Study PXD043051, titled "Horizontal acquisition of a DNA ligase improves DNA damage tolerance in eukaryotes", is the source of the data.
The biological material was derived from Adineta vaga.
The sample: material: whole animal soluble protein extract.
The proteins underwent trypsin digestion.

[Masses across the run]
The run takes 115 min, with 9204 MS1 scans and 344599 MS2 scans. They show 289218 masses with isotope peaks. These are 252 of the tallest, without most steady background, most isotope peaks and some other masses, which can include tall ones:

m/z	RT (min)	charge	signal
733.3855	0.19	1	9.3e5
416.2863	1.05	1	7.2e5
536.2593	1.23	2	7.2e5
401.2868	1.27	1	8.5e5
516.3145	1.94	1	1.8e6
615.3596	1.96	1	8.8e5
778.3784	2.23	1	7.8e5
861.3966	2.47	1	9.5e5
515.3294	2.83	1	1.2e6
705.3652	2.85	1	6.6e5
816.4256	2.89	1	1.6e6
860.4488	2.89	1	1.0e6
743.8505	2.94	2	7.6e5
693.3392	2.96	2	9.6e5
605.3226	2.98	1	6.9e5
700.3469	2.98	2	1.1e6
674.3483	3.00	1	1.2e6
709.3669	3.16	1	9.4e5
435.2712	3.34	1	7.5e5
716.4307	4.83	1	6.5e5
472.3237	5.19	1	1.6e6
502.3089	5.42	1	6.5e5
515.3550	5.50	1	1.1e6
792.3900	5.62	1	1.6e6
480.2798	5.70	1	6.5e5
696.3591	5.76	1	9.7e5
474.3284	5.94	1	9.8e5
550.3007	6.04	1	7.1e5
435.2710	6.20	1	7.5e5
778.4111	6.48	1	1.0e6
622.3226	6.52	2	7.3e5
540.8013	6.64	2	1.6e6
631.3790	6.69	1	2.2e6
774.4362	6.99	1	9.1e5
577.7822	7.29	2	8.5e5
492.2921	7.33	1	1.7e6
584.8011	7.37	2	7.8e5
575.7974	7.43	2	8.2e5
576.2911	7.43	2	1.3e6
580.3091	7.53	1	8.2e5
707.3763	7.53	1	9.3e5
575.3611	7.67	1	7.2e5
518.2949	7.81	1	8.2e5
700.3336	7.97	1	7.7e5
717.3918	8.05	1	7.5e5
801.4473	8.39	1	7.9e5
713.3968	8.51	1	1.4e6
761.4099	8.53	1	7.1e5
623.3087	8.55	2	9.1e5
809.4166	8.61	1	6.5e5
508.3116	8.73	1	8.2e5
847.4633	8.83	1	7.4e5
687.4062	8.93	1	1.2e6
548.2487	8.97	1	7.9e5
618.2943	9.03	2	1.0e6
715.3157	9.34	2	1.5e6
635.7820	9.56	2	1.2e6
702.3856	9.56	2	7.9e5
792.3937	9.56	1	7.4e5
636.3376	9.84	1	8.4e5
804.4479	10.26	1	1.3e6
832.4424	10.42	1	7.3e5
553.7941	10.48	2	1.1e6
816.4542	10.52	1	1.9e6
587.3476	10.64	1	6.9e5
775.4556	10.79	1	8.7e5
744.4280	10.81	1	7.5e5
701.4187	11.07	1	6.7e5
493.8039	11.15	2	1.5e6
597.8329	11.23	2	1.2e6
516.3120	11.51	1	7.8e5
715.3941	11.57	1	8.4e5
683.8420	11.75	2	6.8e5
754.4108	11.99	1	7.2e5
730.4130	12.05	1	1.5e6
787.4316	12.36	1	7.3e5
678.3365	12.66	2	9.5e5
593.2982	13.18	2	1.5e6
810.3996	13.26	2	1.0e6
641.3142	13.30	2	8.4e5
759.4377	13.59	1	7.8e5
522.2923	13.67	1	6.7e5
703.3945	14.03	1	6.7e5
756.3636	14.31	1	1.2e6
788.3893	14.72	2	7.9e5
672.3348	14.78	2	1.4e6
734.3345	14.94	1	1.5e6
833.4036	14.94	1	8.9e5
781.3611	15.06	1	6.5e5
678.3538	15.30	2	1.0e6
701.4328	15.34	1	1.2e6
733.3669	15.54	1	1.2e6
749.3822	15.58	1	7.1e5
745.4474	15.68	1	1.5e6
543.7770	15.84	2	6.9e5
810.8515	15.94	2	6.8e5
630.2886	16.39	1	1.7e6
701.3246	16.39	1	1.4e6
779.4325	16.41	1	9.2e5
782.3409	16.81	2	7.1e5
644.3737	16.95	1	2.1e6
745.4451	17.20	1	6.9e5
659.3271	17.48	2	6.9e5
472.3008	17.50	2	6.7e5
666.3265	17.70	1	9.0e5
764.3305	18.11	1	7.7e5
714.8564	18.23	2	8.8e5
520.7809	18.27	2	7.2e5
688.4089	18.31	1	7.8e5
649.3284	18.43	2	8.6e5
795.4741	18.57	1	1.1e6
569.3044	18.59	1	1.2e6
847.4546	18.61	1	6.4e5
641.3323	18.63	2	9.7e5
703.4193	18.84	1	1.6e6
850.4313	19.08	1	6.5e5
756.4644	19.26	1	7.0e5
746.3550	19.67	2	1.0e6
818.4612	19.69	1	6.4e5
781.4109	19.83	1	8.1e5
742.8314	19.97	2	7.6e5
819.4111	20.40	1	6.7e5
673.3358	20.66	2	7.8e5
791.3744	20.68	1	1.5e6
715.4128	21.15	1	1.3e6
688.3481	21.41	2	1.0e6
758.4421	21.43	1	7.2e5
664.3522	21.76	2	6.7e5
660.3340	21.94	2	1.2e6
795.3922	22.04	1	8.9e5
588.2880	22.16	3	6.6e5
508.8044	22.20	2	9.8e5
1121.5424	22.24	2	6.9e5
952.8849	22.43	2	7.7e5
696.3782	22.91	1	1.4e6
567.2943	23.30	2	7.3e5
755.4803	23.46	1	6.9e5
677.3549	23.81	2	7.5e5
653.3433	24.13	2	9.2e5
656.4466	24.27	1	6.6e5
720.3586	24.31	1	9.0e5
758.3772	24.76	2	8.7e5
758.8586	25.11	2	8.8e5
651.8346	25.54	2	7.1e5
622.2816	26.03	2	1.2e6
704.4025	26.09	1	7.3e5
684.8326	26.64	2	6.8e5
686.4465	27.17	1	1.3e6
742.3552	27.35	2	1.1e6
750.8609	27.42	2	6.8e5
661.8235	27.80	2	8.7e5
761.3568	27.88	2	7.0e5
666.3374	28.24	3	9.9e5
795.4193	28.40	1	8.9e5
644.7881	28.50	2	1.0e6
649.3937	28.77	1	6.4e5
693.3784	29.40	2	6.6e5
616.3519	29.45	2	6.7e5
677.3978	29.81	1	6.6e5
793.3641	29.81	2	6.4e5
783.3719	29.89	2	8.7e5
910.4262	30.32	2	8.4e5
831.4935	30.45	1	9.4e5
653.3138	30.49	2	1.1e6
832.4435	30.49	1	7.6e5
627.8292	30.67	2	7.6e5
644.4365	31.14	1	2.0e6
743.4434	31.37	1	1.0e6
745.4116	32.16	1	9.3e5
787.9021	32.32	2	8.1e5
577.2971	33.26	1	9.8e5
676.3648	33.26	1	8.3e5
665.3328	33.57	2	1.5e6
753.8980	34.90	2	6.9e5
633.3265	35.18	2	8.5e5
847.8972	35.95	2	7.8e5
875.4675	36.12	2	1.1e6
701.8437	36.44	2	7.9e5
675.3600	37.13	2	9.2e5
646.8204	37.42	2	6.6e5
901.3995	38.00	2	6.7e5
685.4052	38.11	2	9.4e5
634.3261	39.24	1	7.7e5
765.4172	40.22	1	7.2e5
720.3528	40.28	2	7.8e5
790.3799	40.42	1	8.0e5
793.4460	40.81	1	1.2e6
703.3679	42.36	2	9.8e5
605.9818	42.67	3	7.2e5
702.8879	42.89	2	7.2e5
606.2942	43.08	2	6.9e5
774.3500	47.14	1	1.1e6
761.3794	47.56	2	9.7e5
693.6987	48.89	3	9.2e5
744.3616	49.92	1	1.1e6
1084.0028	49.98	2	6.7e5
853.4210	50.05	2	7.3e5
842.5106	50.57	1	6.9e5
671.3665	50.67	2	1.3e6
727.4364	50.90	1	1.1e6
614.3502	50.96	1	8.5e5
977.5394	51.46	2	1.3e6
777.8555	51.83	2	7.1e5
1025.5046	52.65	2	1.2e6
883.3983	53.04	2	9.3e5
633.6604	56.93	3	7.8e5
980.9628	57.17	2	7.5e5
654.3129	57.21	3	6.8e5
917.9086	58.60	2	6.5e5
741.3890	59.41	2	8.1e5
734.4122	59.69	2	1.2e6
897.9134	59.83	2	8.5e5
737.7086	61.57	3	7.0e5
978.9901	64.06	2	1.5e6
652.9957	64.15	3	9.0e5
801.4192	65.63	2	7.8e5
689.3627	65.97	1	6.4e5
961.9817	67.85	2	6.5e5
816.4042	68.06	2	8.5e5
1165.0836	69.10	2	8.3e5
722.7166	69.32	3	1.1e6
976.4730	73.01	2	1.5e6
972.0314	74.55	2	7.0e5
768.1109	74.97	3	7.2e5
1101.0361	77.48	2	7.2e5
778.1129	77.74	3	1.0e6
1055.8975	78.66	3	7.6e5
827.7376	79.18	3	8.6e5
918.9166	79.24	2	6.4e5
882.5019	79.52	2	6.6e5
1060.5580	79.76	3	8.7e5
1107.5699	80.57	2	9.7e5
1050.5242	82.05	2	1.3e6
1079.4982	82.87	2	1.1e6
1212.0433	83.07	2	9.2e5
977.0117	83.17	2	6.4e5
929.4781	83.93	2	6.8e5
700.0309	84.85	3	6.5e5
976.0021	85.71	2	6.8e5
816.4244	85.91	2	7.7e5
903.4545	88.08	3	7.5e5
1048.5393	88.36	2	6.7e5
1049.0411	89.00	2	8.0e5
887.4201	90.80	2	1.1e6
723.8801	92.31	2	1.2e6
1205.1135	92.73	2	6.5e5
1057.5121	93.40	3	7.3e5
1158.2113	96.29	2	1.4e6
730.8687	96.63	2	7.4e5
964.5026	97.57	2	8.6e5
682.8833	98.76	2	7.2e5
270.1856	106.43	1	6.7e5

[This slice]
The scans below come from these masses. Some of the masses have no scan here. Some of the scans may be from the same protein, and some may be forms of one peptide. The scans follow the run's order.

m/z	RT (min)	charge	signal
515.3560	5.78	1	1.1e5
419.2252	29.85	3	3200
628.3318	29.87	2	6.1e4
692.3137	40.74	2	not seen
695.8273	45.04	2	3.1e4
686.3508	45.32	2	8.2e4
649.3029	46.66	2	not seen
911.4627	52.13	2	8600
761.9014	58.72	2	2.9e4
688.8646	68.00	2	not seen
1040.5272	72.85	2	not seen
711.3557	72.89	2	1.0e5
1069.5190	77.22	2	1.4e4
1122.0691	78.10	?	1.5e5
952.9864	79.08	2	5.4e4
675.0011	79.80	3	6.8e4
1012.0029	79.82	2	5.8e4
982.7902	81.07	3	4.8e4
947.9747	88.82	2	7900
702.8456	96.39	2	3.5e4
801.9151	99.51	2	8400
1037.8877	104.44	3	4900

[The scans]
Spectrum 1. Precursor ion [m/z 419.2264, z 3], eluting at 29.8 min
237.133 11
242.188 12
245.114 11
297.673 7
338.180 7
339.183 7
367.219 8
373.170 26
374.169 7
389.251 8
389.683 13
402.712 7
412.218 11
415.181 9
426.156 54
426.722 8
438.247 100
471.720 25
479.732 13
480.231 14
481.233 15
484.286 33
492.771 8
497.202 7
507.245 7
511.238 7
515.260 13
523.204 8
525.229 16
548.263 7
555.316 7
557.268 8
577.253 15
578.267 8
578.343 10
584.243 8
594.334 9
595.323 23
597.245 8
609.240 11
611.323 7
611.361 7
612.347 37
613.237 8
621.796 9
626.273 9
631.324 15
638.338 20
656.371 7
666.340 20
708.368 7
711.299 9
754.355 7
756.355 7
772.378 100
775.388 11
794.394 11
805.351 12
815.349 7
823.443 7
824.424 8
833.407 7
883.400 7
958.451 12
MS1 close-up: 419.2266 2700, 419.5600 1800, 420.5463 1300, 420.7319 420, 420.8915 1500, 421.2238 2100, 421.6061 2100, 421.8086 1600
Shortlist:
  LLAWC(cam)QHVTK (confidence 99%)
Annotated peaks:
237.133 11 ?
242.188 12 ?
245.114 11 ?
297.673 7 y5-H2O²⁺
338.180 7 internal-HVT
339.183 7 ?
367.219 8 ?
373.170 26 ?
374.169 7 ?
389.251 8 ?
389.683 13 ?
402.712 7 ?
412.218 11 ?
415.181 9 ?
426.156 54 internal-C(cam)QH
426.722 8 ?
438.247 100 ?
471.720 25 ?
479.732 13 y7²⁺
480.231 14 y7²⁺ M+1
481.233 15 ?
484.286 33 b4
492.771 8 ?
497.202 7 ?
507.245 7 ?
511.238 7 ?
515.260 13 y8²⁺
523.204 8 ?
525.229 16 ?
548.263 7 ?
555.316 7 ?
557.268 8 ?
577.253 15 ?
578.267 8 ?
578.343 10 ?
584.243 8 ?
594.334 9 y5-H2O
595.323 23 y5-NH3
597.245 8 ?
609.240 11 ?
611.323 7 ?
611.361 7 ?
612.347 37 y5
613.237 8 ?
621.796 9 ?
626.273 9 ?
631.324 15 ?
638.338 20 ?
656.371 7 ?
666.340 20 ?
708.368 7 ?
711.299 9 ?
754.355 7 y6-H2O
756.355 7 ?
772.378 100 b6
775.388 11 ?
794.394 11 ?
805.351 12 ?
815.349 7 ?
823.443 7 ?
824.424 8 ?
833.407 7 ?
883.400 7 ?
958.451 12 y7

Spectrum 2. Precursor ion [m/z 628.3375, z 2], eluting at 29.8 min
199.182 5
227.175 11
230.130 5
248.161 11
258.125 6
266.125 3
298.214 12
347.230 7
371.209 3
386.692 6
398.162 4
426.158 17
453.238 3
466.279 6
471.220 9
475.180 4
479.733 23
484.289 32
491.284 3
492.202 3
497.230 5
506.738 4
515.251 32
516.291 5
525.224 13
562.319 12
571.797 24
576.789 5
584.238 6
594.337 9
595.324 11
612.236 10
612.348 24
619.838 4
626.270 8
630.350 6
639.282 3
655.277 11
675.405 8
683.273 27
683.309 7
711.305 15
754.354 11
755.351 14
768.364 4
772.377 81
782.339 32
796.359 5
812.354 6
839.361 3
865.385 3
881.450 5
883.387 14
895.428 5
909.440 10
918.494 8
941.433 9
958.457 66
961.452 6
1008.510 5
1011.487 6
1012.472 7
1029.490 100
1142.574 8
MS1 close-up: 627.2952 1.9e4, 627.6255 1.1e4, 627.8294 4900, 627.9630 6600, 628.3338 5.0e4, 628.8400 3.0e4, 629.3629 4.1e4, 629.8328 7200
The same neutral mass as scan 1, at another charge and at about the same time. Recurring here: that scan's b4, b6, y5, y7, y7²⁺ and y8²⁺.
Shortlist:
  LLAWC(cam)QHVTK (confidence 99%)
Annotated peaks:
199.182 5 a2
227.175 11 b2
230.130 5 internal-AW-CO
248.161 11 y2
258.125 6 internal-AW
266.125 3 internal-QH
298.214 12 b3
347.230 7 y3
371.209 3 internal-LAW
386.692 6 y6²⁺
398.162 4 ?
426.158 17 internal-C(cam)QH
453.238 3 ?
466.279 6 b4-H2O
471.220 9 y7-NH3²⁺
475.180 4 ?
479.733 23 y7²⁺
484.289 32 b4
491.284 3 ?
492.202 3 ?
497.230 5 ?
506.738 4 y8-NH3²⁺
515.251 32 y8²⁺
516.291 5 ?
525.224 13 internal-C(cam)QHV
562.319 12 ?
571.797 24 y9²⁺
576.789 5 ?
584.238 6 ?
594.337 9 y5-H2O
595.324 11 y5-NH3
612.236 10 internal-WC(cam)QH
612.348 24 y5
619.838 4 ?
626.270 8 ?
630.350 6 ?
639.282 3 ?
655.277 11 ?
675.405 8 ?
683.273 27 ?
683.309 7 ?
711.305 15 ?
754.354 11 ?
755.351 14 b6-NH3
768.364 4 ?
772.377 81 b6
782.339 32 ?
796.359 5 ?
812.354 6 ?
839.361 3 ?
865.385 3 ?
881.450 5 a7
883.387 14 ?
895.428 5 ?
909.440 10 b7
918.494 8 ?
941.433 9 y7-NH3
958.457 66 y7
961.452 6 ?
1008.510 5 b8
1011.487 6 y8-H2O
1012.472 7 y8-NH3
1029.490 100 y8
1142.574 8 y9

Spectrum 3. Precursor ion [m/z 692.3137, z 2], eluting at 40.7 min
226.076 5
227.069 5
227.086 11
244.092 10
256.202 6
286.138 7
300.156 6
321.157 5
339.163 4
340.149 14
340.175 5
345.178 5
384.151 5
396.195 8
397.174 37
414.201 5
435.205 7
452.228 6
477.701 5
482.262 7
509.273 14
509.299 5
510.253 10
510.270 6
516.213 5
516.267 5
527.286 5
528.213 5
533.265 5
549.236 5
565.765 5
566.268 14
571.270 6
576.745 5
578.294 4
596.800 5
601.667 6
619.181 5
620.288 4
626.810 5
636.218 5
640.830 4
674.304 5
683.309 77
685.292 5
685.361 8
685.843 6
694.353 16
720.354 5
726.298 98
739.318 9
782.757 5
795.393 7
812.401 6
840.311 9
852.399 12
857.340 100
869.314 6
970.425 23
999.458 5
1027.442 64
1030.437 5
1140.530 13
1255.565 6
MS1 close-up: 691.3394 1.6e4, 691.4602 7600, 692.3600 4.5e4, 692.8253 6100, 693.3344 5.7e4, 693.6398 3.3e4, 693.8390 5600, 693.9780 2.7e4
Shortlist:
  QDLGLMC(cam)NNYR (confidence 99%)
Annotated peaks:
226.076 5 ?
227.069 5 b2-NH3
227.086 11 ?
244.092 10 b2
256.202 6 ?
286.138 7 internal-DLG
300.156 6 ?
321.157 5 y2-NH3
339.163 4 b3-H2O
340.149 14 b3-NH3
340.175 5 ?
345.178 5 ?
384.151 5 ?
396.195 8 b4-H2O
397.174 37 b4-NH3
414.201 5 b4
435.205 7 y3-NH3
452.228 6 y3
477.701 5 ?
482.262 7 ?
509.273 14 b5-H2O
509.299 5 ?
510.253 10 b5-NH3
510.270 6 ?
516.213 5 ?
516.267 5 ?
527.286 5 b5
528.213 5 ?
533.265 5 ?
549.236 5 y4-NH3
565.765 5 ?
566.268 14 y4
571.270 6 ?
576.745 5 ?
578.294 4 ?
596.800 5 ?
601.667 6 ?
619.181 5 ?
620.288 4 ?
626.810 5 ?
636.218 5 ?
640.830 4 ?
674.304 5 ?
683.309 77 precursor-H2O²⁺
685.292 5 ?
685.361 8 ?
685.843 6 ?
694.353 16 ?
720.354 5 ?
726.298 98 y5
739.318 9 ?
782.757 5 ?
795.393 7 ?
812.401 6 ?
840.311 9 y6-NH3
852.399 12 ?
857.340 100 y6
869.314 6 ?
970.425 23 y7
999.458 5 ?
1027.442 64 y8
1030.437 5 ?
1140.530 13 y9
1255.565 6 y10

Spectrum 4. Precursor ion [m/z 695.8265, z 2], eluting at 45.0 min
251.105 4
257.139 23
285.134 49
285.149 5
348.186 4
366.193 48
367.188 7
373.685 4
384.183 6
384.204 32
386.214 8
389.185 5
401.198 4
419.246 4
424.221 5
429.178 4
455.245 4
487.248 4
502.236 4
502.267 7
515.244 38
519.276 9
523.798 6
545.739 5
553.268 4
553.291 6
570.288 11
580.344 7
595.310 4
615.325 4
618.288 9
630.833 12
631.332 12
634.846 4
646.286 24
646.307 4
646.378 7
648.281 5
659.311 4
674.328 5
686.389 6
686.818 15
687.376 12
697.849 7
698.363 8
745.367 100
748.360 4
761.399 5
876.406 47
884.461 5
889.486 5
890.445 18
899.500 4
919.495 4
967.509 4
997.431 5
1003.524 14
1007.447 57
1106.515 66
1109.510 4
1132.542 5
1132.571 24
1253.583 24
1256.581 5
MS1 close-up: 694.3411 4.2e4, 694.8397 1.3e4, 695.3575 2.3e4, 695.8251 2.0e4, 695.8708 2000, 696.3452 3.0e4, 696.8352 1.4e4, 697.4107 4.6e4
Shortlist:
  HFVMMPEAMAAR (confidence 99%)
Annotated peaks:
251.105 4 ?
257.139 23 a2
285.134 49 b2
285.149 5 ?
348.186 4 ?
366.193 48 b3-H2O
367.188 7 ?
373.685 4 ?
384.183 6 ?
384.204 32 b3
386.214 8 ?
389.185 5 ?
401.198 4 ?
419.246 4 ?
424.221 5 ?
429.178 4 internal-MPEA
455.245 4 ?
487.248 4 a4
502.236 4 ?
502.267 7 ?
515.244 38 b4
519.276 9 y5
523.798 6 ?
545.739 5 ?
553.268 4 ?
553.291 6 ?
570.288 11 ?
580.344 7 ?
595.310 4 ?
615.325 4 ?
618.288 9 y11-H2O²⁺
630.833 12 ?
631.332 12 ?
634.846 4 ?
646.286 24 b5
646.307 4 ?
646.378 7 ?
648.281 5 ?
659.311 4 ?
674.328 5 ?
686.389 6 ?
686.818 15 precursor-H2O²⁺
687.376 12 ?
697.849 7 ?
698.363 8 ?
745.367 100 y7
748.360 4 ?
761.399 5 ?
876.406 47 y8
884.461 5 ?
889.486 5 ?
890.445 18 ?
899.500 4 ?
919.495 4 ?
967.509 4 ?
997.431 5 ?
1003.524 14 ?
1007.447 57 y9
1106.515 66 y10
1109.510 4 ?
1132.542 5 ?
1132.571 24 ?
1253.583 24 y11
1256.581 5 ?
Another precursor seems to contribute: MKELEDNLLMR/2 at m/z 696.36, with b3 389.185, y3 419.246, b4 502.267, y6 761.399, y7 890.445, y8 1003.524, y9 1132.571

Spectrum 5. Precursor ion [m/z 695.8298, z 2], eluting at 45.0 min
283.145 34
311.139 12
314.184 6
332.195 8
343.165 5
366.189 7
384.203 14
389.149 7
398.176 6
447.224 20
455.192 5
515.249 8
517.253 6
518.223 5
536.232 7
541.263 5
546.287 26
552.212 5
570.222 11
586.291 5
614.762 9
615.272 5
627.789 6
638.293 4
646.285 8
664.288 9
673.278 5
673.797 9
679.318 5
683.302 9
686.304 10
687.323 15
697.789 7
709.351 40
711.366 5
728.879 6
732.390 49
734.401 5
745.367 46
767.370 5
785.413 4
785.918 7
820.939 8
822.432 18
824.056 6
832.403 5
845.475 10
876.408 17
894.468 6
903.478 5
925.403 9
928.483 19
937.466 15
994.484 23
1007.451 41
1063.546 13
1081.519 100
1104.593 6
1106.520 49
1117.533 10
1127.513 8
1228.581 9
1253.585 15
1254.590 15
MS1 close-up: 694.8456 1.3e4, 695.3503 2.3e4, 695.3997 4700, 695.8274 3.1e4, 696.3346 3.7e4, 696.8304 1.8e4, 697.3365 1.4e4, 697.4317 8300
The same precursor as scan 4 and at about the same time. Shared peaks include scan 4's b3, b4, b5, y7, y8, y9, y10 and y11.
Shortlist:
  HFVMMPEAMAAR (confidence 90%)
Annotated peaks:
283.145 34 ?
311.139 12 ?
314.184 6 ?
332.195 8 ?
343.165 5 ?
366.189 7 b3-H2O
384.203 14 b3
389.149 7 ?
398.176 6 ?
447.224 20 ?
455.192 5 ?
515.249 8 b4
517.253 6 ?
518.223 5 ?
536.232 7 ?
541.263 5 ?
546.287 26 ?
552.212 5 ?
570.222 11 ?
586.291 5 ?
614.762 9 ?
615.272 5 ?
627.789 6 ?
638.293 4 ?
646.285 8 b5
664.288 9 ?
673.278 5 ?
673.797 9 ?
679.318 5 ?
683.302 9 ?
686.304 10 ?
687.323 15 ?
697.789 7 ?
709.351 40 ?
711.366 5 ?
728.879 6 ?
732.390 49 ?
734.401 5 ?
745.367 46 y7
767.370 5 ?
785.413 4 ?
785.918 7 ?
820.939 8 ?
822.432 18 ?
824.056 6 ?
832.403 5 ?
845.475 10 ?
876.408 17 y8
894.468 6 ?
903.478 5 ?
925.403 9 b8-H2O
928.483 19 ?
937.466 15 ?
994.484 23 ?
1007.451 41 y9
1063.546 13 ?
1081.519 100 ?
1104.593 6 ?
1106.520 49 y10
1117.533 10 ?
1127.513 8 ?
1228.581 9 ?
1253.585 15 y11
1254.590 15 y11 M+1

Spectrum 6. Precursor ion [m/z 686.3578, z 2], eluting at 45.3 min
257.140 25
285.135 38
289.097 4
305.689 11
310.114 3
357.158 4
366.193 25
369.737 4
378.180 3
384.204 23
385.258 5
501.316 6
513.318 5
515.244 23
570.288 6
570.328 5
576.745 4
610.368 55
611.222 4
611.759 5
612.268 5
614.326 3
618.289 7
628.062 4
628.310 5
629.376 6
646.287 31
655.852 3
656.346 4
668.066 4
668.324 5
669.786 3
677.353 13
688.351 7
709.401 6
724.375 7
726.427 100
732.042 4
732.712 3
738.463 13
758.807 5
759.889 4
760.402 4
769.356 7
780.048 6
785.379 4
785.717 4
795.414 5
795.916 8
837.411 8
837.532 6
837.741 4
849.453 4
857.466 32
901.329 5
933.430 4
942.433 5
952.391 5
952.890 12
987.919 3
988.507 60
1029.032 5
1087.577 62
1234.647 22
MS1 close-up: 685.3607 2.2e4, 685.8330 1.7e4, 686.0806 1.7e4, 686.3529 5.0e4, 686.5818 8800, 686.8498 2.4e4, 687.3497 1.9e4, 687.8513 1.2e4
Shortlist:
  HFVMMPQAIAAR (confidence 99%)
Annotated peaks:
257.140 25 a2
285.135 38 b2
289.097 4 ?
305.689 11 ?
310.114 3 ?
357.158 4 internal-MPQ
366.193 25 b3-H2O
369.737 4 ?
378.180 3 ?
384.204 23 b3
385.258 5 ?
501.316 6 y5
513.318 5 ?
515.244 23 b4
570.288 6 ?
570.328 5 ?
576.745 4 ?
610.368 55 ?
611.222 4 ?
611.759 5 ?
612.268 5 ?
614.326 3 ?
618.289 7 a5
628.062 4 ?
628.310 5 ?
629.376 6 y6
646.287 31 b5
655.852 3 ?
656.346 4 ?
668.066 4 ?
668.324 5 ?
669.786 3 ?
677.353 13 precursor-H2O²⁺
688.351 7 ?
709.401 6 y7-NH3
724.375 7 ?
726.427 100 y7
732.042 4 ?
732.712 3 ?
738.463 13 ?
758.807 5 ?
759.889 4 ?
760.402 4 ?
769.356 7 ?
780.048 6 ?
785.379 4 ?
785.717 4 ?
795.414 5 ?
795.916 8 ?
837.411 8 ?
837.532 6 ?
837.741 4 ?
849.453 4 ?
857.466 32 y8
901.329 5 ?
933.430 4 ?
942.433 5 b8
952.391 5 ?
952.890 12 ?
987.919 3 ?
988.507 60 y9
1029.032 5 ?
1087.577 62 y10
1234.647 22 y11

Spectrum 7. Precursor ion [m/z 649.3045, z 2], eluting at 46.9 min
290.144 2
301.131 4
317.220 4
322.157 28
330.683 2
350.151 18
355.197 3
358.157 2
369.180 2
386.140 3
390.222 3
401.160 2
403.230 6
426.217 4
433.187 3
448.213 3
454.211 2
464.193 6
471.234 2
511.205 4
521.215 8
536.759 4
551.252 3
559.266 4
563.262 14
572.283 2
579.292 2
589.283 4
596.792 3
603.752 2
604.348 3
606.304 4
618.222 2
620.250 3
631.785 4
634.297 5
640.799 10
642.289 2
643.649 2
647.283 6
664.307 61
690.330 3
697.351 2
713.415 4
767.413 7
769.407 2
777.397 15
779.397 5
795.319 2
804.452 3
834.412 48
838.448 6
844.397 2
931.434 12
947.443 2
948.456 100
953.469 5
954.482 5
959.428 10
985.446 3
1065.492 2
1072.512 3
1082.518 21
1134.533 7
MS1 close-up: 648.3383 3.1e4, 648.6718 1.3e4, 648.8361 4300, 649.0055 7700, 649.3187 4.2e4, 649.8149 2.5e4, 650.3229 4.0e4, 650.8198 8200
Shortlist:
  YWNGITC(cam)IDR (confidence 99%)
Annotated peaks:
290.144 2 y2
301.131 4 internal-WN
317.220 4 ?
322.157 28 a2
330.683 2 ?
350.151 18 b2
355.197 3 ?
358.157 2 ?
369.180 2 ?
386.140 3 ?
390.222 3 ?
401.160 2 ?
403.230 6 y3
426.217 4 ?
433.187 3 ?
448.213 3 ?
454.211 2 ?
464.193 6 b3
471.234 2 internal-WNGI
511.205 4 ?
521.215 8 b4
536.759 4 ?
551.252 3 ?
559.266 4 ?
563.262 14 y4
572.283 2 ?
579.292 2 ?
589.283 4 ?
596.792 3 ?
603.752 2 ?
604.348 3 ?
606.304 4 a5
618.222 2 ?
620.250 3 ?
631.785 4 ?
634.297 5 b5
640.799 10 ?
642.289 2 ?
643.649 2 ?
647.283 6 y5-NH3
664.307 61 y5
690.330 3 ?
697.351 2 ?
713.415 4 ?
767.413 7 ?
769.407 2 ?
777.397 15 y6
779.397 5 ?
795.319 2 ?
804.452 3 ?
834.412 48 y7
838.448 6 ?
844.397 2 ?
931.434 12 y8-NH3
947.443 2 ?
948.456 100 y8
953.469 5 ?
954.482 5 ?
959.428 10 ?
985.446 3 ?
1065.492 2 ?
1072.512 3 ?
1082.518 21 ?
1134.533 7 y9

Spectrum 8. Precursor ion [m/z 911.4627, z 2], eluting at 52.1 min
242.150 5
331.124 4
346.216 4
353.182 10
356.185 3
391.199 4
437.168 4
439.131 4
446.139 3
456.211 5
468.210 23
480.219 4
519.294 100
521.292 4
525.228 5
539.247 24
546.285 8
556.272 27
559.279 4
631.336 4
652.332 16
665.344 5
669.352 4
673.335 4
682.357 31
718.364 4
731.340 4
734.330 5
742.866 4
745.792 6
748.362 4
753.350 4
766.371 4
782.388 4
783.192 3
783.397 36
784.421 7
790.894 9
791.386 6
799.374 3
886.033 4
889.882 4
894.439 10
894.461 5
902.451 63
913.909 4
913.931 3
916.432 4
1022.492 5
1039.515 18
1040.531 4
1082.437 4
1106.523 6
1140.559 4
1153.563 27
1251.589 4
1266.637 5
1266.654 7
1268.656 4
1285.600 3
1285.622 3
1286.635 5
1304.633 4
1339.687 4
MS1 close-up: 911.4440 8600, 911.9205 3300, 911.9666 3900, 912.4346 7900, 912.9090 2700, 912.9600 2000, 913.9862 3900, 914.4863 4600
Shortlist:
  QIQDALNQQTYPQFK (confidence 99%)
Annotated peaks:
242.150 5 b2
331.124 4 ?
346.216 4 ?
353.182 10 b3-NH3
356.185 3 ?
391.199 4 ?
437.168 4 ?
439.131 4 ?
446.139 3 ?
456.211 5 ?
468.210 23 b4-NH3
480.219 4 ?
519.294 100 y4
521.292 4 ?
525.228 5 ?
539.247 24 b5-NH3
546.285 8 ?
556.272 27 b5
559.279 4 ?
631.336 4 ?
652.332 16 b6-NH3
665.344 5 ?
669.352 4 b6
673.335 4 ?
682.357 31 y5
718.364 4 ?
731.340 4 ?
734.330 5 ?
742.866 4 ?
745.792 6 ?
748.362 4 ?
753.350 4 ?
766.371 4 b7-NH3
782.388 4 y13-NH3²⁺
783.192 3 ?
783.397 36 b7
784.421 7 ?
790.894 9 y13²⁺
791.386 6 ?
799.374 3 ?
886.033 4 ?
889.882 4 ?
894.439 10 b8-NH3
894.461 5 ?
902.451 63 precursor-H2O²⁺
913.909 4 ?
913.931 3 ?
916.432 4 ?
1022.492 5 b9-NH3
1039.515 18 b9
1040.531 4 ?
1082.437 4 ?
1106.523 6 ?
1140.559 4 b10
1153.563 27 y9
1251.589 4 ?
1266.637 5 ?
1266.654 7 y10
1268.656 4 ?
1285.600 3 ?
1285.622 3 b11-H2O
1286.635 5 b11-H2O M+1
1304.633 4 ?
1339.687 4 ?

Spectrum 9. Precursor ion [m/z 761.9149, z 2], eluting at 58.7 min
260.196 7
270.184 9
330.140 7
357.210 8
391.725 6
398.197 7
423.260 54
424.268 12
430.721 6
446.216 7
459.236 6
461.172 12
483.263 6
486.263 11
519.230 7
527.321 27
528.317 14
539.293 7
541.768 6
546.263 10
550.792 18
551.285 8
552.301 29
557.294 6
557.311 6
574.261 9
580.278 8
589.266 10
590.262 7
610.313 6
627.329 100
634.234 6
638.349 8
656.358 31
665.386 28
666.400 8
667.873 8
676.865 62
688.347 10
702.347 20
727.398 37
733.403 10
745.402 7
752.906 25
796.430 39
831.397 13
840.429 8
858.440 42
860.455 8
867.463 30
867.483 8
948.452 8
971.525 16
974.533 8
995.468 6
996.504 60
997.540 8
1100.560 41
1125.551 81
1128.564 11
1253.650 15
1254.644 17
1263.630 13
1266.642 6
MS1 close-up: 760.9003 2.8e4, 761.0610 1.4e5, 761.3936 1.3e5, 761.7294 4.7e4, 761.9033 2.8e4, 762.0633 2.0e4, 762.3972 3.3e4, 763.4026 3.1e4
Shortlist: unidentified

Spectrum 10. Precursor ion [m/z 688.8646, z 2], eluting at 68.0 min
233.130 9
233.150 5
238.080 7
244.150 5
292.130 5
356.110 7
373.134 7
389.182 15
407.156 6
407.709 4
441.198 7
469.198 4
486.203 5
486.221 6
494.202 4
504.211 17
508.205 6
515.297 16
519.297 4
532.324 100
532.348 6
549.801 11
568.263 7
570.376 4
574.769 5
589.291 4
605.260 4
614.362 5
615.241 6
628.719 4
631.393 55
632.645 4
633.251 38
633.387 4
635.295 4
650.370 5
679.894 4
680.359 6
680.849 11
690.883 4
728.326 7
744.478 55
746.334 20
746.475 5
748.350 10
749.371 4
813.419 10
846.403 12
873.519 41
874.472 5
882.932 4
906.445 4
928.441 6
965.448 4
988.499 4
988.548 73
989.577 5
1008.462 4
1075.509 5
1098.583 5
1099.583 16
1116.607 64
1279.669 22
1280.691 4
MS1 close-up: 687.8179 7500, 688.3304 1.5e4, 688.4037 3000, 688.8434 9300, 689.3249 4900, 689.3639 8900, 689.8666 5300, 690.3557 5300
Shortlist:
  PYQDEIVPIFR (confidence 99%)
Annotated peaks:
233.130 9 a2
233.150 5 ?
238.080 7 ?
244.150 5 ?
292.130 5 internal-YQ
356.110 7 ?
373.134 7 internal-QDE
389.182 15 b3
407.156 6 internal-YQD
407.709 4 ?
441.198 7 ?
469.198 4 ?
486.203 5 b4-H2O
486.221 6 internal-QDEI
494.202 4 ?
504.211 17 b4
508.205 6 ?
515.297 16 y4-NH3
519.297 4 ?
532.324 100 y4
532.348 6 ?
549.801 11 y9-H2O²⁺
568.263 7 ?
570.376 4 ?
574.769 5 ?
589.291 4 ?
605.260 4 a5
614.362 5 y5-NH3
615.241 6 b5-H2O
628.719 4 ?
631.393 55 y5
632.645 4 ?
633.251 38 b5
633.387 4 ?
635.295 4 ?
650.370 5 ?
679.894 4 ?
680.359 6 precursor-NH3²⁺
680.849 11 ?
690.883 4 ?
728.326 7 b6-H2O
744.478 55 y6
746.334 20 b6
746.475 5 ?
748.350 10 ?
749.371 4 ?
813.419 10 ?
846.403 12 ?
873.519 41 y7
874.472 5 ?
882.932 4 ?
906.445 4 ?
928.441 6 ?
965.448 4 ?
988.499 4 ?
988.548 73 y8
989.577 5 ?
1008.462 4 ?
1075.509 5 ?
1098.583 5 ?
1099.583 16 y9-NH3
1116.607 64 y9
1279.669 22 y10
1280.691 4 ?

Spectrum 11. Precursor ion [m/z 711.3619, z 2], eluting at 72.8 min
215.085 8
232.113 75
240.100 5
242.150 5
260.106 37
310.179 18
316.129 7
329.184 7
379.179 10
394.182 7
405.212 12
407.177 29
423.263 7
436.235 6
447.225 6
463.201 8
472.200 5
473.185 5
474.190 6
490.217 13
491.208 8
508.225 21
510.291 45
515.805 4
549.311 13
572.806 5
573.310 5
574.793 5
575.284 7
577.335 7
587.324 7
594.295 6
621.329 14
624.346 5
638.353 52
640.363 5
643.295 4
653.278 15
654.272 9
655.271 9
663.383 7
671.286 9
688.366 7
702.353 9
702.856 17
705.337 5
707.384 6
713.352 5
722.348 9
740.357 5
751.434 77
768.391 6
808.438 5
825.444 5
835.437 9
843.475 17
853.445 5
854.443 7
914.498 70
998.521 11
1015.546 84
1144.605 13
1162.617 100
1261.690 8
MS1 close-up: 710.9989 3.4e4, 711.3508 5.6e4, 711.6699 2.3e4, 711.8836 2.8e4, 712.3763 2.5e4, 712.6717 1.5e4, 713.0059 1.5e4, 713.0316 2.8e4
Shortlist:
  C(cam)VFTYIQSLYK (confidence 99%)
Annotated peaks:
215.085 8 ?
232.113 75 a2
240.100 5 ?
242.150 5 internal-IQ
260.106 37 b2
310.179 18 y2
316.129 7 ?
329.184 7 internal-IQS
379.179 10 a3
394.182 7 ?
405.212 12 internal-YIQ
407.177 29 b3
423.263 7 y3
436.235 6 ?
447.225 6 ?
463.201 8 ?
472.200 5 ?
473.185 5 ?
474.190 6 ?
490.217 13 b4-H2O
491.208 8 ?
508.225 21 b4
510.291 45 y4
515.805 4 ?
549.311 13 ?
572.806 5 y9-H2O²⁺
573.310 5 y9-H2O²⁺ M+1
574.793 5 ?
575.284 7 ?
577.335 7 ?
587.324 7 ?
594.295 6 ?
621.329 14 y5-NH3
624.346 5 ?
638.353 52 y5
640.363 5 ?
643.295 4 a5
653.278 15 b5-H2O
654.272 9 ?
655.271 9 ?
663.383 7 ?
671.286 9 b5
688.366 7 ?
702.353 9 precursor-H2O²⁺
702.856 17 precursor-NH3²⁺
705.337 5 ?
707.384 6 ?
713.352 5 ?
722.348 9 ?
740.357 5 ?
751.434 77 y6
768.391 6 ?
808.438 5 ?
825.444 5 ?
835.437 9 ?
843.475 17 ?
853.445 5 ?
854.443 7 ?
914.498 70 y7
998.521 11 y8-NH3
1015.546 84 y8
1144.605 13 y9-H2O
1162.617 100 y9
1261.690 8 y10

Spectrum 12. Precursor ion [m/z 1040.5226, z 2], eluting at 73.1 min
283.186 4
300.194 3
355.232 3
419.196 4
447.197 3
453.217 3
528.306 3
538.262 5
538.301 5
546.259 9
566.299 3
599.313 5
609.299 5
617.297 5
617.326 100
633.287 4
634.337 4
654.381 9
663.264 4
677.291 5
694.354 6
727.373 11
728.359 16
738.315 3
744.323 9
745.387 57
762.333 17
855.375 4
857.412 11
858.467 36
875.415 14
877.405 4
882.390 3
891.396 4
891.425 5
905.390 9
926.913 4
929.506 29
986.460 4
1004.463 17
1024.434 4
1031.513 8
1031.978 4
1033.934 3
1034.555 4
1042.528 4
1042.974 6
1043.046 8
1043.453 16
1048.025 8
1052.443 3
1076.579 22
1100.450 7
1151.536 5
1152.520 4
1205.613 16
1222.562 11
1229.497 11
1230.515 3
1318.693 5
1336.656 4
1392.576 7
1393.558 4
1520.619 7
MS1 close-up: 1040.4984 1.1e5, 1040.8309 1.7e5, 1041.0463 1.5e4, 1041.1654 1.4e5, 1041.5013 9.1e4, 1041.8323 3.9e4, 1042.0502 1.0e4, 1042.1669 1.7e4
Shortlist:
  VVTMDSELEFAIQPNTTGK (confidence 99%)
Annotated peaks:
283.186 4 ?
300.194 3 b3
355.232 3 ?
419.196 4 ?
447.197 3 ?
453.217 3 ?
528.306 3 ?
538.262 5 ?
538.301 5 ?
546.259 9 b5
566.299 3 ?
599.313 5 y6-H2O
609.299 5 ?
617.297 5 ?
617.326 100 y6
633.287 4 b6
634.337 4 ?
654.381 9 ?
663.264 4 ?
677.291 5 ?
694.354 6 ?
727.373 11 y7-H2O
728.359 16 y7-NH3
738.315 3 ?
744.323 9 b7-H2O
745.387 57 y7
762.333 17 b7
855.375 4 ?
857.412 11 b8-H2O
858.467 36 y8
875.415 14 b8
877.405 4 ?
882.390 3 ?
891.396 4 ?
891.425 5 ?
905.390 9 ?
926.913 4 ?
929.506 29 y9
986.460 4 b9-H2O
1004.463 17 b9
1024.434 4 ?
1031.513 8 precursor-H2O²⁺
1031.978 4 ?
1033.934 3 ?
1034.555 4 ?
1042.528 4 ?
1042.974 6 ?
1043.046 8 ?
1043.453 16 ?
1048.025 8 ?
1052.443 3 ?
1076.579 22 y10
1100.450 7 ?
1151.536 5 b10
1152.520 4 ?
1205.613 16 y11
1222.562 11 b11
1229.497 11 ?
1230.515 3 ?
1318.693 5 y12
1336.656 4 ?
1392.576 7 ?
1393.558 4 ?
1520.619 7 ?

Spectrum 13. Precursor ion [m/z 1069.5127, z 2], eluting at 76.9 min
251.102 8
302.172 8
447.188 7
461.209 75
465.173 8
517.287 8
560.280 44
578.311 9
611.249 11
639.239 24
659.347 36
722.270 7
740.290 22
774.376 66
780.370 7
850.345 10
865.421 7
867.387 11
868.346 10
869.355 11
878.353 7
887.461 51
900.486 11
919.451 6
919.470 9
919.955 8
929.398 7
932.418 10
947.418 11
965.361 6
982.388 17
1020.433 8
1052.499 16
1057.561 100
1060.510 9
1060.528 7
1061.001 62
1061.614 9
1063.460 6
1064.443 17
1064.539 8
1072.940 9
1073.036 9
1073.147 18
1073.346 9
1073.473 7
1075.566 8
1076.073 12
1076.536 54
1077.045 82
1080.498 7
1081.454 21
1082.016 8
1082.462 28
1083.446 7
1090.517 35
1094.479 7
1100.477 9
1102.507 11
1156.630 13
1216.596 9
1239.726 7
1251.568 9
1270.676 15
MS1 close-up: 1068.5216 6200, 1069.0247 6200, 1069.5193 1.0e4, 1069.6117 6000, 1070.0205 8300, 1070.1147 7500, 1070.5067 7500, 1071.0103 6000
Shortlist:
  W(ox)DASYTQNVGLLDVVGNDR (confidence 70%)
Annotated peaks:
251.102 8 internal-SY
302.172 8 ?
447.188 7 ?
461.209 75 y4
465.173 8 ?
517.287 8 ?
560.280 44 y5
578.311 9 ?
611.249 11 a5
639.239 24 b5
659.347 36 y6
722.270 7 b6-H2O
740.290 22 b6
774.376 66 y7
780.370 7 ?
850.345 10 b7-H2O
865.421 7 ?
867.387 11 ?
868.346 10 b7
869.355 11 ?
878.353 7 ?
887.461 51 y8
900.486 11 ?
919.451 6 ?
919.470 9 ?
919.955 8 ?
929.398 7 ?
932.418 10 ?
947.418 11 ?
965.361 6 b8-NH3
982.388 17 b8
1020.433 8 ?
1052.499 16 ?
1057.561 100 y10
1060.510 9 precursor-H2O²⁺
1060.528 7 ?
1061.001 62 precursor-NH3²⁺
1061.614 9 ?
1063.460 6 ?
1064.443 17 ?
1064.539 8 ?
1072.940 9 ?
1073.036 9 ?
1073.147 18 ?
1073.346 9 ?
1073.473 7 ?
1075.566 8 ?
1076.073 12 ?
1076.536 54 ?
1077.045 82 ?
1080.498 7 ?
1081.454 21 b9
1082.016 8 ?
1082.462 28 b9 M+1
1083.446 7 ?
1090.517 35 ?
1094.479 7 ?
1100.477 9 ?
1102.507 11 ?
1156.630 13 y11
1216.596 9 ?
1239.726 7 ?
1251.568 9 b11
1270.676 15 y12

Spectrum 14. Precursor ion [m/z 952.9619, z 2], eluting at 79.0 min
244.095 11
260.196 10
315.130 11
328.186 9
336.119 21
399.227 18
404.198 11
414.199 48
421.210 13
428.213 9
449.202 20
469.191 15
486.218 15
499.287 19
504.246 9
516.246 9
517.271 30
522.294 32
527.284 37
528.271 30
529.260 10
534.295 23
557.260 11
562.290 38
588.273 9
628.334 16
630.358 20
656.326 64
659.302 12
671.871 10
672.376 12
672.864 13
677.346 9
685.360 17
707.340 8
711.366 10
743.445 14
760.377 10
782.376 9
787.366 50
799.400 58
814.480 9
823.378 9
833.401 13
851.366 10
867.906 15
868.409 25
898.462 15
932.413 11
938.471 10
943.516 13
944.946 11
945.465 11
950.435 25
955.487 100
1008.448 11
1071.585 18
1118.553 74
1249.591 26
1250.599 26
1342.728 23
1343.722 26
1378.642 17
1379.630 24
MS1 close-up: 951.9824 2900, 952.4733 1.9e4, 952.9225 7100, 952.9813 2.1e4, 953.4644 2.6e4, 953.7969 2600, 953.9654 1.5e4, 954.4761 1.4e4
Shortlist:
  VAQDLEMYGVNYFDIK (confidence 99%)
Annotated peaks:
244.095 11 internal-QD
260.196 10 y2
315.130 11 internal-AQD
328.186 9 ?
336.119 21 ?
399.227 18 ?
404.198 11 ?
414.199 48 b4
421.210 13 ?
428.213 9 internal-AQDL
449.202 20 ?
469.191 15 ?
486.218 15 internal-QDLE
499.287 19 a5
504.246 9 ?
516.246 9 ?
517.271 30 ?
522.294 32 y4
527.284 37 b5
528.271 30 ?
529.260 10 ?
534.295 23 ?
557.260 11 ?
562.290 38 ?
588.273 9 ?
628.334 16 a6
630.358 20 ?
656.326 64 b6
659.302 12 ?
671.871 10 ?
672.376 12 ?
672.864 13 ?
677.346 9 ?
685.360 17 y5
707.340 8 ?
711.366 10 ?
743.445 14 ?
760.377 10 ?
782.376 9 y6-NH3
787.366 50 b7
799.400 58 y6
814.480 9 ?
823.378 9 ?
833.401 13 ?
851.366 10 ?
867.906 15 y14²⁺
868.409 25 y14²⁺ M+1
898.462 15 y7
932.413 11 b8-H2O
938.471 10 y8-NH3
943.516 13 ?
944.946 11 ?
945.465 11 ?
950.435 25 b8
955.487 100 y8
1008.448 11 ?
1071.585 18 ?
1118.553 74 y9
1249.591 26 y10
1250.599 26 y10 M+1
1342.728 23 ?
1343.722 26 ?
1378.642 17 y11
1379.630 24 ?

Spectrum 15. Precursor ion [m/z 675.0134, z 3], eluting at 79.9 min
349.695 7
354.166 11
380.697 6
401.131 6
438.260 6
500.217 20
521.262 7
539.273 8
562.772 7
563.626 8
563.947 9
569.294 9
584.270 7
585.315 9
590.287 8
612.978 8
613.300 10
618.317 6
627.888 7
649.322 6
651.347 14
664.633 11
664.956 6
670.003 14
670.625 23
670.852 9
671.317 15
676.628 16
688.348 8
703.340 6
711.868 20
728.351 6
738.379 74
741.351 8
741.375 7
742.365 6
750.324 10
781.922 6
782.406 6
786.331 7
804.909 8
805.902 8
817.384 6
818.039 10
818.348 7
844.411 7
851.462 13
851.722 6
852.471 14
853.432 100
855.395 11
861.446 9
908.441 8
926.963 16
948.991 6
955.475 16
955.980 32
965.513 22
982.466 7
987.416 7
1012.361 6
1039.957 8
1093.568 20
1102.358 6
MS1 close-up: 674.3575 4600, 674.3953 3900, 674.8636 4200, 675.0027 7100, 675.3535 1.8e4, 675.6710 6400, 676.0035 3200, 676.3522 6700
Shortlist:
  IGFPWSEIQNISFNDKK (confidence 99%)
Annotated peaks:
349.695 7 ?
354.166 11 ?
380.697 6 ?
401.131 6 ?
438.260 6 ?
500.217 20 internal-PWSE
521.262 7 ?
539.273 8 ?
562.772 7 ?
563.626 8 ?
563.947 9 ?
569.294 9 y14³⁺
584.270 7 ?
585.315 9 ?
590.287 8 ?
612.978 8 ?
613.300 10 internal-PWSEI
618.317 6 y15³⁺
627.888 7 ?
649.322 6 ?
651.347 14 y5
664.633 11 ?
664.956 6 ?
670.003 14 ?
670.625 23 ?
670.852 9 ?
671.317 15 ?
676.628 16 ?
688.348 8 b6
703.340 6 ?
711.868 20 y12²⁺
728.351 6 ?
738.379 74 y6
741.351 8 ?
741.375 7 ?
742.365 6 ?
750.324 10 ?
781.922 6 ?
782.406 6 ?
786.331 7 ?
804.909 8 y13²⁺
805.902 8 ?
817.384 6 b7
818.039 10 ?
818.348 7 ?
844.411 7 ?
851.462 13 y7
851.722 6 ?
852.471 14 ?
853.432 100 y14²⁺
855.395 11 ?
861.446 9 ?
908.441 8 ?
926.963 16 y15²⁺
948.991 6 ?
955.475 16 y16²⁺
955.980 32 y16²⁺ M+1
965.513 22 y8
982.466 7 ?
987.416 7 ?
1012.361 6 ?
1039.957 8 ?
1093.568 20 y9
1102.358 6 ?

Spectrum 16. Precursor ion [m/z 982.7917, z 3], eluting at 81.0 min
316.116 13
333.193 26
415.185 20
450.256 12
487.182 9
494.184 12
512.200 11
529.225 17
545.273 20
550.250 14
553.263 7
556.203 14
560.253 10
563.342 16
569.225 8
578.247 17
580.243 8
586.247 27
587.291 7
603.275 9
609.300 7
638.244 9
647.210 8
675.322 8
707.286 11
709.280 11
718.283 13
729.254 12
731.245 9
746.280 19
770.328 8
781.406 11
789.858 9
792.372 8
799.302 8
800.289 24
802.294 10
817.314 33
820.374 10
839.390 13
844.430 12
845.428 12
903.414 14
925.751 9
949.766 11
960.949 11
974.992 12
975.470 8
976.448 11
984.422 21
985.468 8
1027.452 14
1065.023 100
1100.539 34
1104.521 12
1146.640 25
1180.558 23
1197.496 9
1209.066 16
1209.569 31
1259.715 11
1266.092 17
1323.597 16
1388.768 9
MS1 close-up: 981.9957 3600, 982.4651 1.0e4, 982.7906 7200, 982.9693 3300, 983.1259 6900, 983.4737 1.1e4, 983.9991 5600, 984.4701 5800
Shortlist: unidentified

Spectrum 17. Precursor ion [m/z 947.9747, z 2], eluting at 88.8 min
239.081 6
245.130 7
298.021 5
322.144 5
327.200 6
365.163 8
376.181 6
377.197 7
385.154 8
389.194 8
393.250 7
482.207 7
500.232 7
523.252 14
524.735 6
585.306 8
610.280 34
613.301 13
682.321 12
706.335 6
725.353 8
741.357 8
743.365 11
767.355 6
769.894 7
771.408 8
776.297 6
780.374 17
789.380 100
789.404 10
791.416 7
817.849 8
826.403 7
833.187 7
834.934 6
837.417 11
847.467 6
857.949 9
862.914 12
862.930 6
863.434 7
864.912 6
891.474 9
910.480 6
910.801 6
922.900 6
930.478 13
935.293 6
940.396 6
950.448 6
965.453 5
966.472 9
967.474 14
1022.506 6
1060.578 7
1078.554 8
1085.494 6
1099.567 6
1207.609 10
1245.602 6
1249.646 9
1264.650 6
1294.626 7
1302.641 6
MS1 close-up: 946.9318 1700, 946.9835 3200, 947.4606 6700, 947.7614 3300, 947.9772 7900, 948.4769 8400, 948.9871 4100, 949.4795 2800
Against scan 15, this peptide measures about 128.08 Da lighter. Shifted by that mass, divided by the ion's charge: that scan's y5 to 523.252 (y4 here), y8 to 837.417 (y7 here), y14²⁺ to 789.380 (y13²⁺ here), y15²⁺ to 862.914 (y14²⁺ here).
Shortlist:
  IGFPWSEIQNISFNDK (confidence 99%)
Annotated peaks:
239.081 6 ?
245.130 7 ?
298.021 5 ?
322.144 5 ?
327.200 6 ?
365.163 8 ?
376.181 6 y3
377.197 7 ?
385.154 8 ?
389.194 8 ?
393.250 7 ?
482.207 7 ?
500.232 7 ?
523.252 14 y4
524.735 6 ?
585.306 8 ?
610.280 34 y5
613.301 13 internal-PWSEI
682.321 12 ?
706.335 6 y6-NH3
725.353 8 ?
741.357 8 internal-PWSEIQ
743.365 11 ?
767.355 6 ?
769.894 7 ?
771.408 8 ?
776.297 6 ?
780.374 17 y13-H2O²⁺
789.380 100 y13²⁺
789.404 10 ?
791.416 7 ?
817.849 8 ?
826.403 7 ?
833.187 7 ?
834.934 6 ?
837.417 11 y7
847.467 6 ?
857.949 9 ?
862.914 12 y14²⁺
862.930 6 ?
863.434 7 ?
864.912 6 ?
891.474 9 ?
910.480 6 ?
910.801 6 ?
922.900 6 ?
930.478 13 b8
935.293 6 ?
940.396 6 ?
950.448 6 ?
965.453 5 y8
966.472 9 ?
967.474 14 ?
1022.506 6 ?
1060.578 7 ?
1078.554 8 y9
1085.494 6 ?
1099.567 6 ?
1207.609 10 y10
1245.602 6 ?
1249.646 9 ?
1264.650 6 ?
1294.626 7 y11
1302.641 6 ?

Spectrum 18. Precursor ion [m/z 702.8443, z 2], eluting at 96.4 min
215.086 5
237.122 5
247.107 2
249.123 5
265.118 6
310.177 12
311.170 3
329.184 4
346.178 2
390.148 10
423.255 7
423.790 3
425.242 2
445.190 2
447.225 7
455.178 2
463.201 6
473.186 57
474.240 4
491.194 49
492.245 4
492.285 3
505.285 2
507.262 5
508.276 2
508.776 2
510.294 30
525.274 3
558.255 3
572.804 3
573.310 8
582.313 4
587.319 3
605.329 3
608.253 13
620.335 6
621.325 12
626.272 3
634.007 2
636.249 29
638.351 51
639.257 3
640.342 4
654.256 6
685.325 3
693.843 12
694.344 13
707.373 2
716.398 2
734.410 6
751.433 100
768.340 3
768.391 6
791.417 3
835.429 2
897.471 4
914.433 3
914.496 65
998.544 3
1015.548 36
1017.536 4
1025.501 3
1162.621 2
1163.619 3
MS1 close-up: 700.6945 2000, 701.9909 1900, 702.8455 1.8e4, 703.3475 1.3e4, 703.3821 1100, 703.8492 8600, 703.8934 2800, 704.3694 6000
Compared with scan 11, the neutral mass is about 17.04 Da lighter. Shared peaks include scan 11's y2, y3, y4, y5, y6, y7, y8 and y9. Shifted by that mass: scan 11's b3 to 390.148, b4 to 491.194, b5 to 654.256.
Shortlist:
  C(pyrocam)VFTYIQSLYK (confidence 75%)
Annotated peaks:
215.086 5 a2
237.122 5 internal-TY-CO
247.107 2 internal-TY-H2O
249.123 5 internal-FT
265.118 6 internal-TY
310.177 12 y2
311.170 3 y5-NH3²⁺
329.184 4 internal-IQS
346.178 2 ?
390.148 10 b3
423.255 7 y3
423.790 3 ?
425.242 2 ?
445.190 2 ?
447.225 7 ?
455.178 2 ?
463.201 6 a4
473.186 57 b4-H2O
474.240 4 ?
491.194 49 b4
492.245 4 internal-YIQS
492.285 3 y4-H2O
505.285 2 ?
507.262 5 ?
508.276 2 y8²⁺
508.776 2 y8²⁺ M+1
510.294 30 y4
525.274 3 internal-FTYI
558.255 3 ?
572.804 3 y9-H2O²⁺
573.310 8 ?
582.313 4 ?
587.319 3 ?
605.329 3 ?
608.253 13 ?
620.335 6 y5-H2O
621.325 12 y5-NH3
626.272 3 ?
634.007 2 ?
636.249 29 b5-H2O
638.351 51 y5
639.257 3 ?
640.342 4 ?
654.256 6 b5
685.325 3 ?
693.843 12 precursor-H2O²⁺
694.344 13 precursor-NH3²⁺
707.373 2 ?
716.398 2 ?
734.410 6 y6-NH3
751.433 100 y6
768.340 3 ?
768.391 6 ?
791.417 3 ?
835.429 2 ?
897.471 4 y7-NH3
914.433 3 ?
914.496 65 y7
998.544 3 ?
1015.548 36 y8
1017.536 4 ?
1025.501 3 ?
1162.621 2 y9
1163.619 3 y9 M+1

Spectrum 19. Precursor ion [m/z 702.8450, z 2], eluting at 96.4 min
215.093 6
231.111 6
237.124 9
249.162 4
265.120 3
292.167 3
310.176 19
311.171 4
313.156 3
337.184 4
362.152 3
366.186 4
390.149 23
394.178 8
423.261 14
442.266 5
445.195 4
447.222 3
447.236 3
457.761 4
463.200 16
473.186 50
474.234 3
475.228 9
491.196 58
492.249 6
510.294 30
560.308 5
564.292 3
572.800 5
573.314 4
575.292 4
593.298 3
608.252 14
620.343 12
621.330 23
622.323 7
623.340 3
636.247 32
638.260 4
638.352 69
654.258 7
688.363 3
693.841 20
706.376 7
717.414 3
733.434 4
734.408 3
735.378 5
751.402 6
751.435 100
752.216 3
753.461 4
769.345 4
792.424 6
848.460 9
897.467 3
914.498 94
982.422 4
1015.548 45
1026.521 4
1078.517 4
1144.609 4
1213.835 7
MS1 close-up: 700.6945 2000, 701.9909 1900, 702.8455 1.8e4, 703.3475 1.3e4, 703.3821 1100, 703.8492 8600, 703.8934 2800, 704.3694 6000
Against scan 11, the neutral mass is about 17.03 Da lighter. Shared peaks include that scan's y2, y3, y4, y5, y6, y7 and y8. Shifted by that mass: that scan's b3 to 390.149, b4 to 491.196, b5 to 654.258.
Shortlist:
  C(pyrocam)VFTYIQSLYK (confidence 75%)
Annotated peaks:
215.093 6 ?
231.111 6 ?
237.124 9 internal-TY-CO
249.162 4 ?
265.120 3 internal-TY
292.167 3 y2-H2O
310.176 19 y2
311.171 4 ?
313.156 3 ?
337.184 4 ?
362.152 3 a3
366.186 4 ?
390.149 23 b3
394.178 8 ?
423.261 14 y3
442.266 5 internal-IQSL
445.195 4 ?
447.222 3 ?
447.236 3 ?
457.761 4 ?
463.200 16 a4
473.186 50 b4-H2O
474.234 3 ?
475.228 9 ?
491.196 58 b4
492.249 6 internal-YIQS
510.294 30 y4
560.308 5 ?
564.292 3 ?
572.800 5 ?
573.314 4 ?
575.292 4 ?
593.298 3 ?
608.252 14 ?
620.343 12 y5-H2O
621.330 23 y5-NH3
622.323 7 ?
623.340 3 ?
636.247 32 b5-H2O
638.260 4 ?
638.352 69 y5
654.258 7 b5
688.363 3 ?
693.841 20 precursor-H2O²⁺
706.376 7 ?
717.414 3 ?
733.434 4 ?
734.408 3 y6-NH3
735.378 5 ?
751.402 6 ?
751.435 100 y6
752.216 3 ?
753.461 4 ?
769.345 4 ?
792.424 6 ?
848.460 9 ?
897.467 3 y7-NH3
914.498 94 y7
982.422 4 ?
1015.548 45 y8
1026.521 4 ?
1078.517 4 ?
1144.609 4 y9-H2O
1213.835 7 ?

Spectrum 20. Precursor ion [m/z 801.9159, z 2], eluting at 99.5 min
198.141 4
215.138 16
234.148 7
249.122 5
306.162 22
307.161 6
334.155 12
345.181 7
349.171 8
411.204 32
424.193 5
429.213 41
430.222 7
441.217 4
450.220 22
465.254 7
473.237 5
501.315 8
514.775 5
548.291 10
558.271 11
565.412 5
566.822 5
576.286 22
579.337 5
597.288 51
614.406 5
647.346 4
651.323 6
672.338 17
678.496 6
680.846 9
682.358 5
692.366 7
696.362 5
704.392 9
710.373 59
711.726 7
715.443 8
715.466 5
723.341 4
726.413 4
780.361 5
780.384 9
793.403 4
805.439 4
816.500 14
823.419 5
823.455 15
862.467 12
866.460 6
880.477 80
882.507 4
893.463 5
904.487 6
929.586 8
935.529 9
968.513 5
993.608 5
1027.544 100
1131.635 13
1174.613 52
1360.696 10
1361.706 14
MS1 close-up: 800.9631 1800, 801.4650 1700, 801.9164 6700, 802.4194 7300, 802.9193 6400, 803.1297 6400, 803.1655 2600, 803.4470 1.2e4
Shortlist:
  EIWFFGLLFTDSK (confidence 99%)
Annotated peaks:
198.141 4 ?
215.138 16 a2
234.148 7 y2
249.122 5 internal-FT
306.162 22 internal-WF-CO
307.161 6 ?
334.155 12 internal-WF
345.181 7 ?
349.171 8 y3
411.204 32 b3-H2O
424.193 5 ?
429.213 41 b3
430.222 7 ?
441.217 4 ?
450.220 22 y4
465.254 7 ?
473.237 5 ?
501.315 8 ?
514.775 5 ?
548.291 10 ?
558.271 11 b4-H2O
565.412 5 ?
566.822 5 ?
576.286 22 b4
579.337 5 ?
597.288 51 y5
614.406 5 ?
647.346 4 ?
651.323 6 ?
672.338 17 y11-NH3²⁺
678.496 6 ?
680.846 9 y11²⁺
682.358 5 ?
692.366 7 y6-H2O
696.362 5 ?
704.392 9 ?
710.373 59 y6
711.726 7 ?
715.443 8 ?
715.466 5 ?
723.341 4 b5
726.413 4 ?
780.361 5 b6
780.384 9 ?
793.403 4 precursor-NH3²⁺
805.439 4 y7-H2O
816.500 14 ?
823.419 5 ?
823.455 15 y7
862.467 12 y8-H2O
866.460 6 ?
880.477 80 y8
882.507 4 ?
893.463 5 b7
904.487 6 ?
929.586 8 ?
935.529 9 ?
968.513 5 ?
993.608 5 ?
1027.544 100 y9
1131.635 13 ?
1174.613 52 y10
1360.696 10 y11
1361.706 14 y11 M+1

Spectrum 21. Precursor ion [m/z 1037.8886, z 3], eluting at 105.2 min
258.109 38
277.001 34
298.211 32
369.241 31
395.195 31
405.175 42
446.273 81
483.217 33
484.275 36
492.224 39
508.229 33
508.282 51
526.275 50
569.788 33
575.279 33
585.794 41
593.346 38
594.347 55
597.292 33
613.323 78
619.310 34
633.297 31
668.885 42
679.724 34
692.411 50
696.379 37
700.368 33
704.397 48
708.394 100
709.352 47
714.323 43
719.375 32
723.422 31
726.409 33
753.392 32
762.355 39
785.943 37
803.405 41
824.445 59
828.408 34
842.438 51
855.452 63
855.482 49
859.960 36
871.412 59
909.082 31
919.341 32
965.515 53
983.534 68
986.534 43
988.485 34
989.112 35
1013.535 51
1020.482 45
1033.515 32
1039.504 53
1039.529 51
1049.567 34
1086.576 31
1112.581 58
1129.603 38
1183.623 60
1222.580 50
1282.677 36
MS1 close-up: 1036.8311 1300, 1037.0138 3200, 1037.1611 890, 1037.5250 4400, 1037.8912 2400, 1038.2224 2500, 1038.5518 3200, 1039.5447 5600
Shortlist:
  VALITGGSDGIGLATAQRFVAEGAYVFITGR selected as M+1 (confidence 50%)
  TALITGGSDGIGLATAIQFVIEGAYVFITGR (confidence 40%)
Another sequence also explains some of the peaks.
Annotated peaks, assuming the first:
258.109 38 ?
277.001 34 ?
298.211 32 ?
369.241 31 ?
395.195 31 ?
405.175 42 ?
446.273 81 y4
483.217 33 ?
484.275 36 ?
492.224 39 ?
508.229 33 ?
508.282 51 ?
526.275 50 ?
569.788 33 ?
575.279 33 ?
585.794 41 ?
593.346 38 y5
594.347 55 y5 M+1
597.292 33 ?
613.323 78 ?
619.310 34 ?
633.297 31 ?
668.885 42 ?
679.724 34 ?
692.411 50 y6
696.379 37 ?
700.368 33 ?
704.397 48 ?
708.394 100 ?
709.352 47 ?
714.323 43 ?
719.375 32 ?
723.422 31 ?
726.409 33 ?
753.392 32 ?
762.355 39 ?
785.943 37 ?
803.405 41 ?
824.445 59 ?
828.408 34 ?
842.438 51 ?
855.452 63 ?
855.482 49 y7
859.960 36 ?
871.412 59 ?
909.082 31 ?
919.341 32 ?
965.515 53 y9-H2O
983.534 68 y9
986.534 43 ?
988.485 34 ?
989.112 35 ?
1013.535 51 ?
1020.482 45 ?
1033.515 32 ?
1039.504 53 ?
1039.529 51 ?
1049.567 34 ?
1086.576 31 ?
1112.581 58 y10
1129.603 38 ?
1183.623 60 y11
1222.580 50 ?
1282.677 36 y12

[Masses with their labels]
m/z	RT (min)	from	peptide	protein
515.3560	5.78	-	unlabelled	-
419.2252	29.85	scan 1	LLAWC(cam)QHVTK	Calponin-homology (CH) domain-containing protein (A0A813RTR8)
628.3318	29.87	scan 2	LLAWC(cam)QHVTK	Calponin-homology (CH) domain-containing protein (A0A813RTR8)
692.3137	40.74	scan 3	QDLGLMC(cam)NNYR	Uncharacterized protein (A0A814XDB7)
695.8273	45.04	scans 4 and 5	HFVMMPEAMAAR	Calponin-homology (CH) domain-containing protein (A0A813RTR8)
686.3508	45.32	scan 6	HFVMMPQAIAAR	a variant or close relative of Calponin-homology (CH) domain-containing protein (A0A813RTR8)
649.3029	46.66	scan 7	YWNGITC(cam)IDR	Uncharacterized protein (A0A814XDB7)
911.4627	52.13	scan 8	QIQDALNQQTYPQFK	Golgi resident protein GCP60 (A0A813WG24)
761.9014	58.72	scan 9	unlabelled	-
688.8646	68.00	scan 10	PYQDEIVPIFR	Golgi resident protein GCP60 (A0A813WG24)
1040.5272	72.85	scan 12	VVTMDSELEFAIQPNTTGK	FERM domain-containing protein (A0A814K6G9)
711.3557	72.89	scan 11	C(cam)VFTYIQSLYK	Calponin-homology (CH) domain-containing protein (A0A813RTR8)
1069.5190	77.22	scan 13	W(ox)DASYTQNVGLLDVVGNDR (uncertain)	Golgi resident protein GCP60 (A0A813WG24), if the peptide is right
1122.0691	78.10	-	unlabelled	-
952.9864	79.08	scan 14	VAQDLEMYGVNYFDIK	FERM domain-containing protein (A0A814K6G9)
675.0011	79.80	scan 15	IGFPWSEIQNISFNDKK	FERM domain-containing protein (A0A814K6G9)
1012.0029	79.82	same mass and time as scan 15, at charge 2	IGFPWSEIQNISFNDKK	FERM domain-containing protein (A0A814K6G9)
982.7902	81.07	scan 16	unlabelled	-
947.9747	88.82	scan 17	IGFPWSEIQNISFNDK	FERM domain-containing protein (A0A814K6G9)
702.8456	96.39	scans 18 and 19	C(pyrocam)VFTYIQSLYK (uncertain)	Calponin-homology (CH) domain-containing protein (A0A813RTR8), if the peptide is right
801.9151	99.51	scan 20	EIWFFGLLFTDSK	FERM domain-containing protein (A0A814K6G9)
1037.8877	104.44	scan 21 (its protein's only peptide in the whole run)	VALITGGSDGIGLATAQRFVAEGAYVFITGR selected as M+1 (only a guess)	Uncharacterized protein (A0A815ICN1), if the peptide is right (rests on one peptide)

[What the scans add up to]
- Scans 1, 2, 4, 5, 6 and 11: 4 peptides of Calponin-homology (CH) domain-containing protein (EDS130_LOCUS4046, A0A813RTR8, Adineta ricciae) or of its close relatives. Scans 18 and 19 may belong here too.
- Scans 3 and 7: 2 peptides of Uncharacterized protein (EDS130_LOCUS40179, A0A814XDB7, Adineta ricciae). These scans cover residues 103-113 and 697-706 of its 774 residues.
- Scans 8 and 10: 2 peptides of Golgi resident protein GCP60 (EDS130_LOCUS7412, A0A813WG24, Adineta ricciae). These scans cover residues 205-219 and 462-472 of its 516 residues. Scan 13 may belong here too.
- Scans 12, 14, 15, 17 and 20: 5 peptides of FERM domain-containing protein (EDS130_LOCUS17240, A0A814K6G9, Adineta ricciae). These scans cover residues 10-28, 42-54, 197-212 and 241-257 of its 613 residues.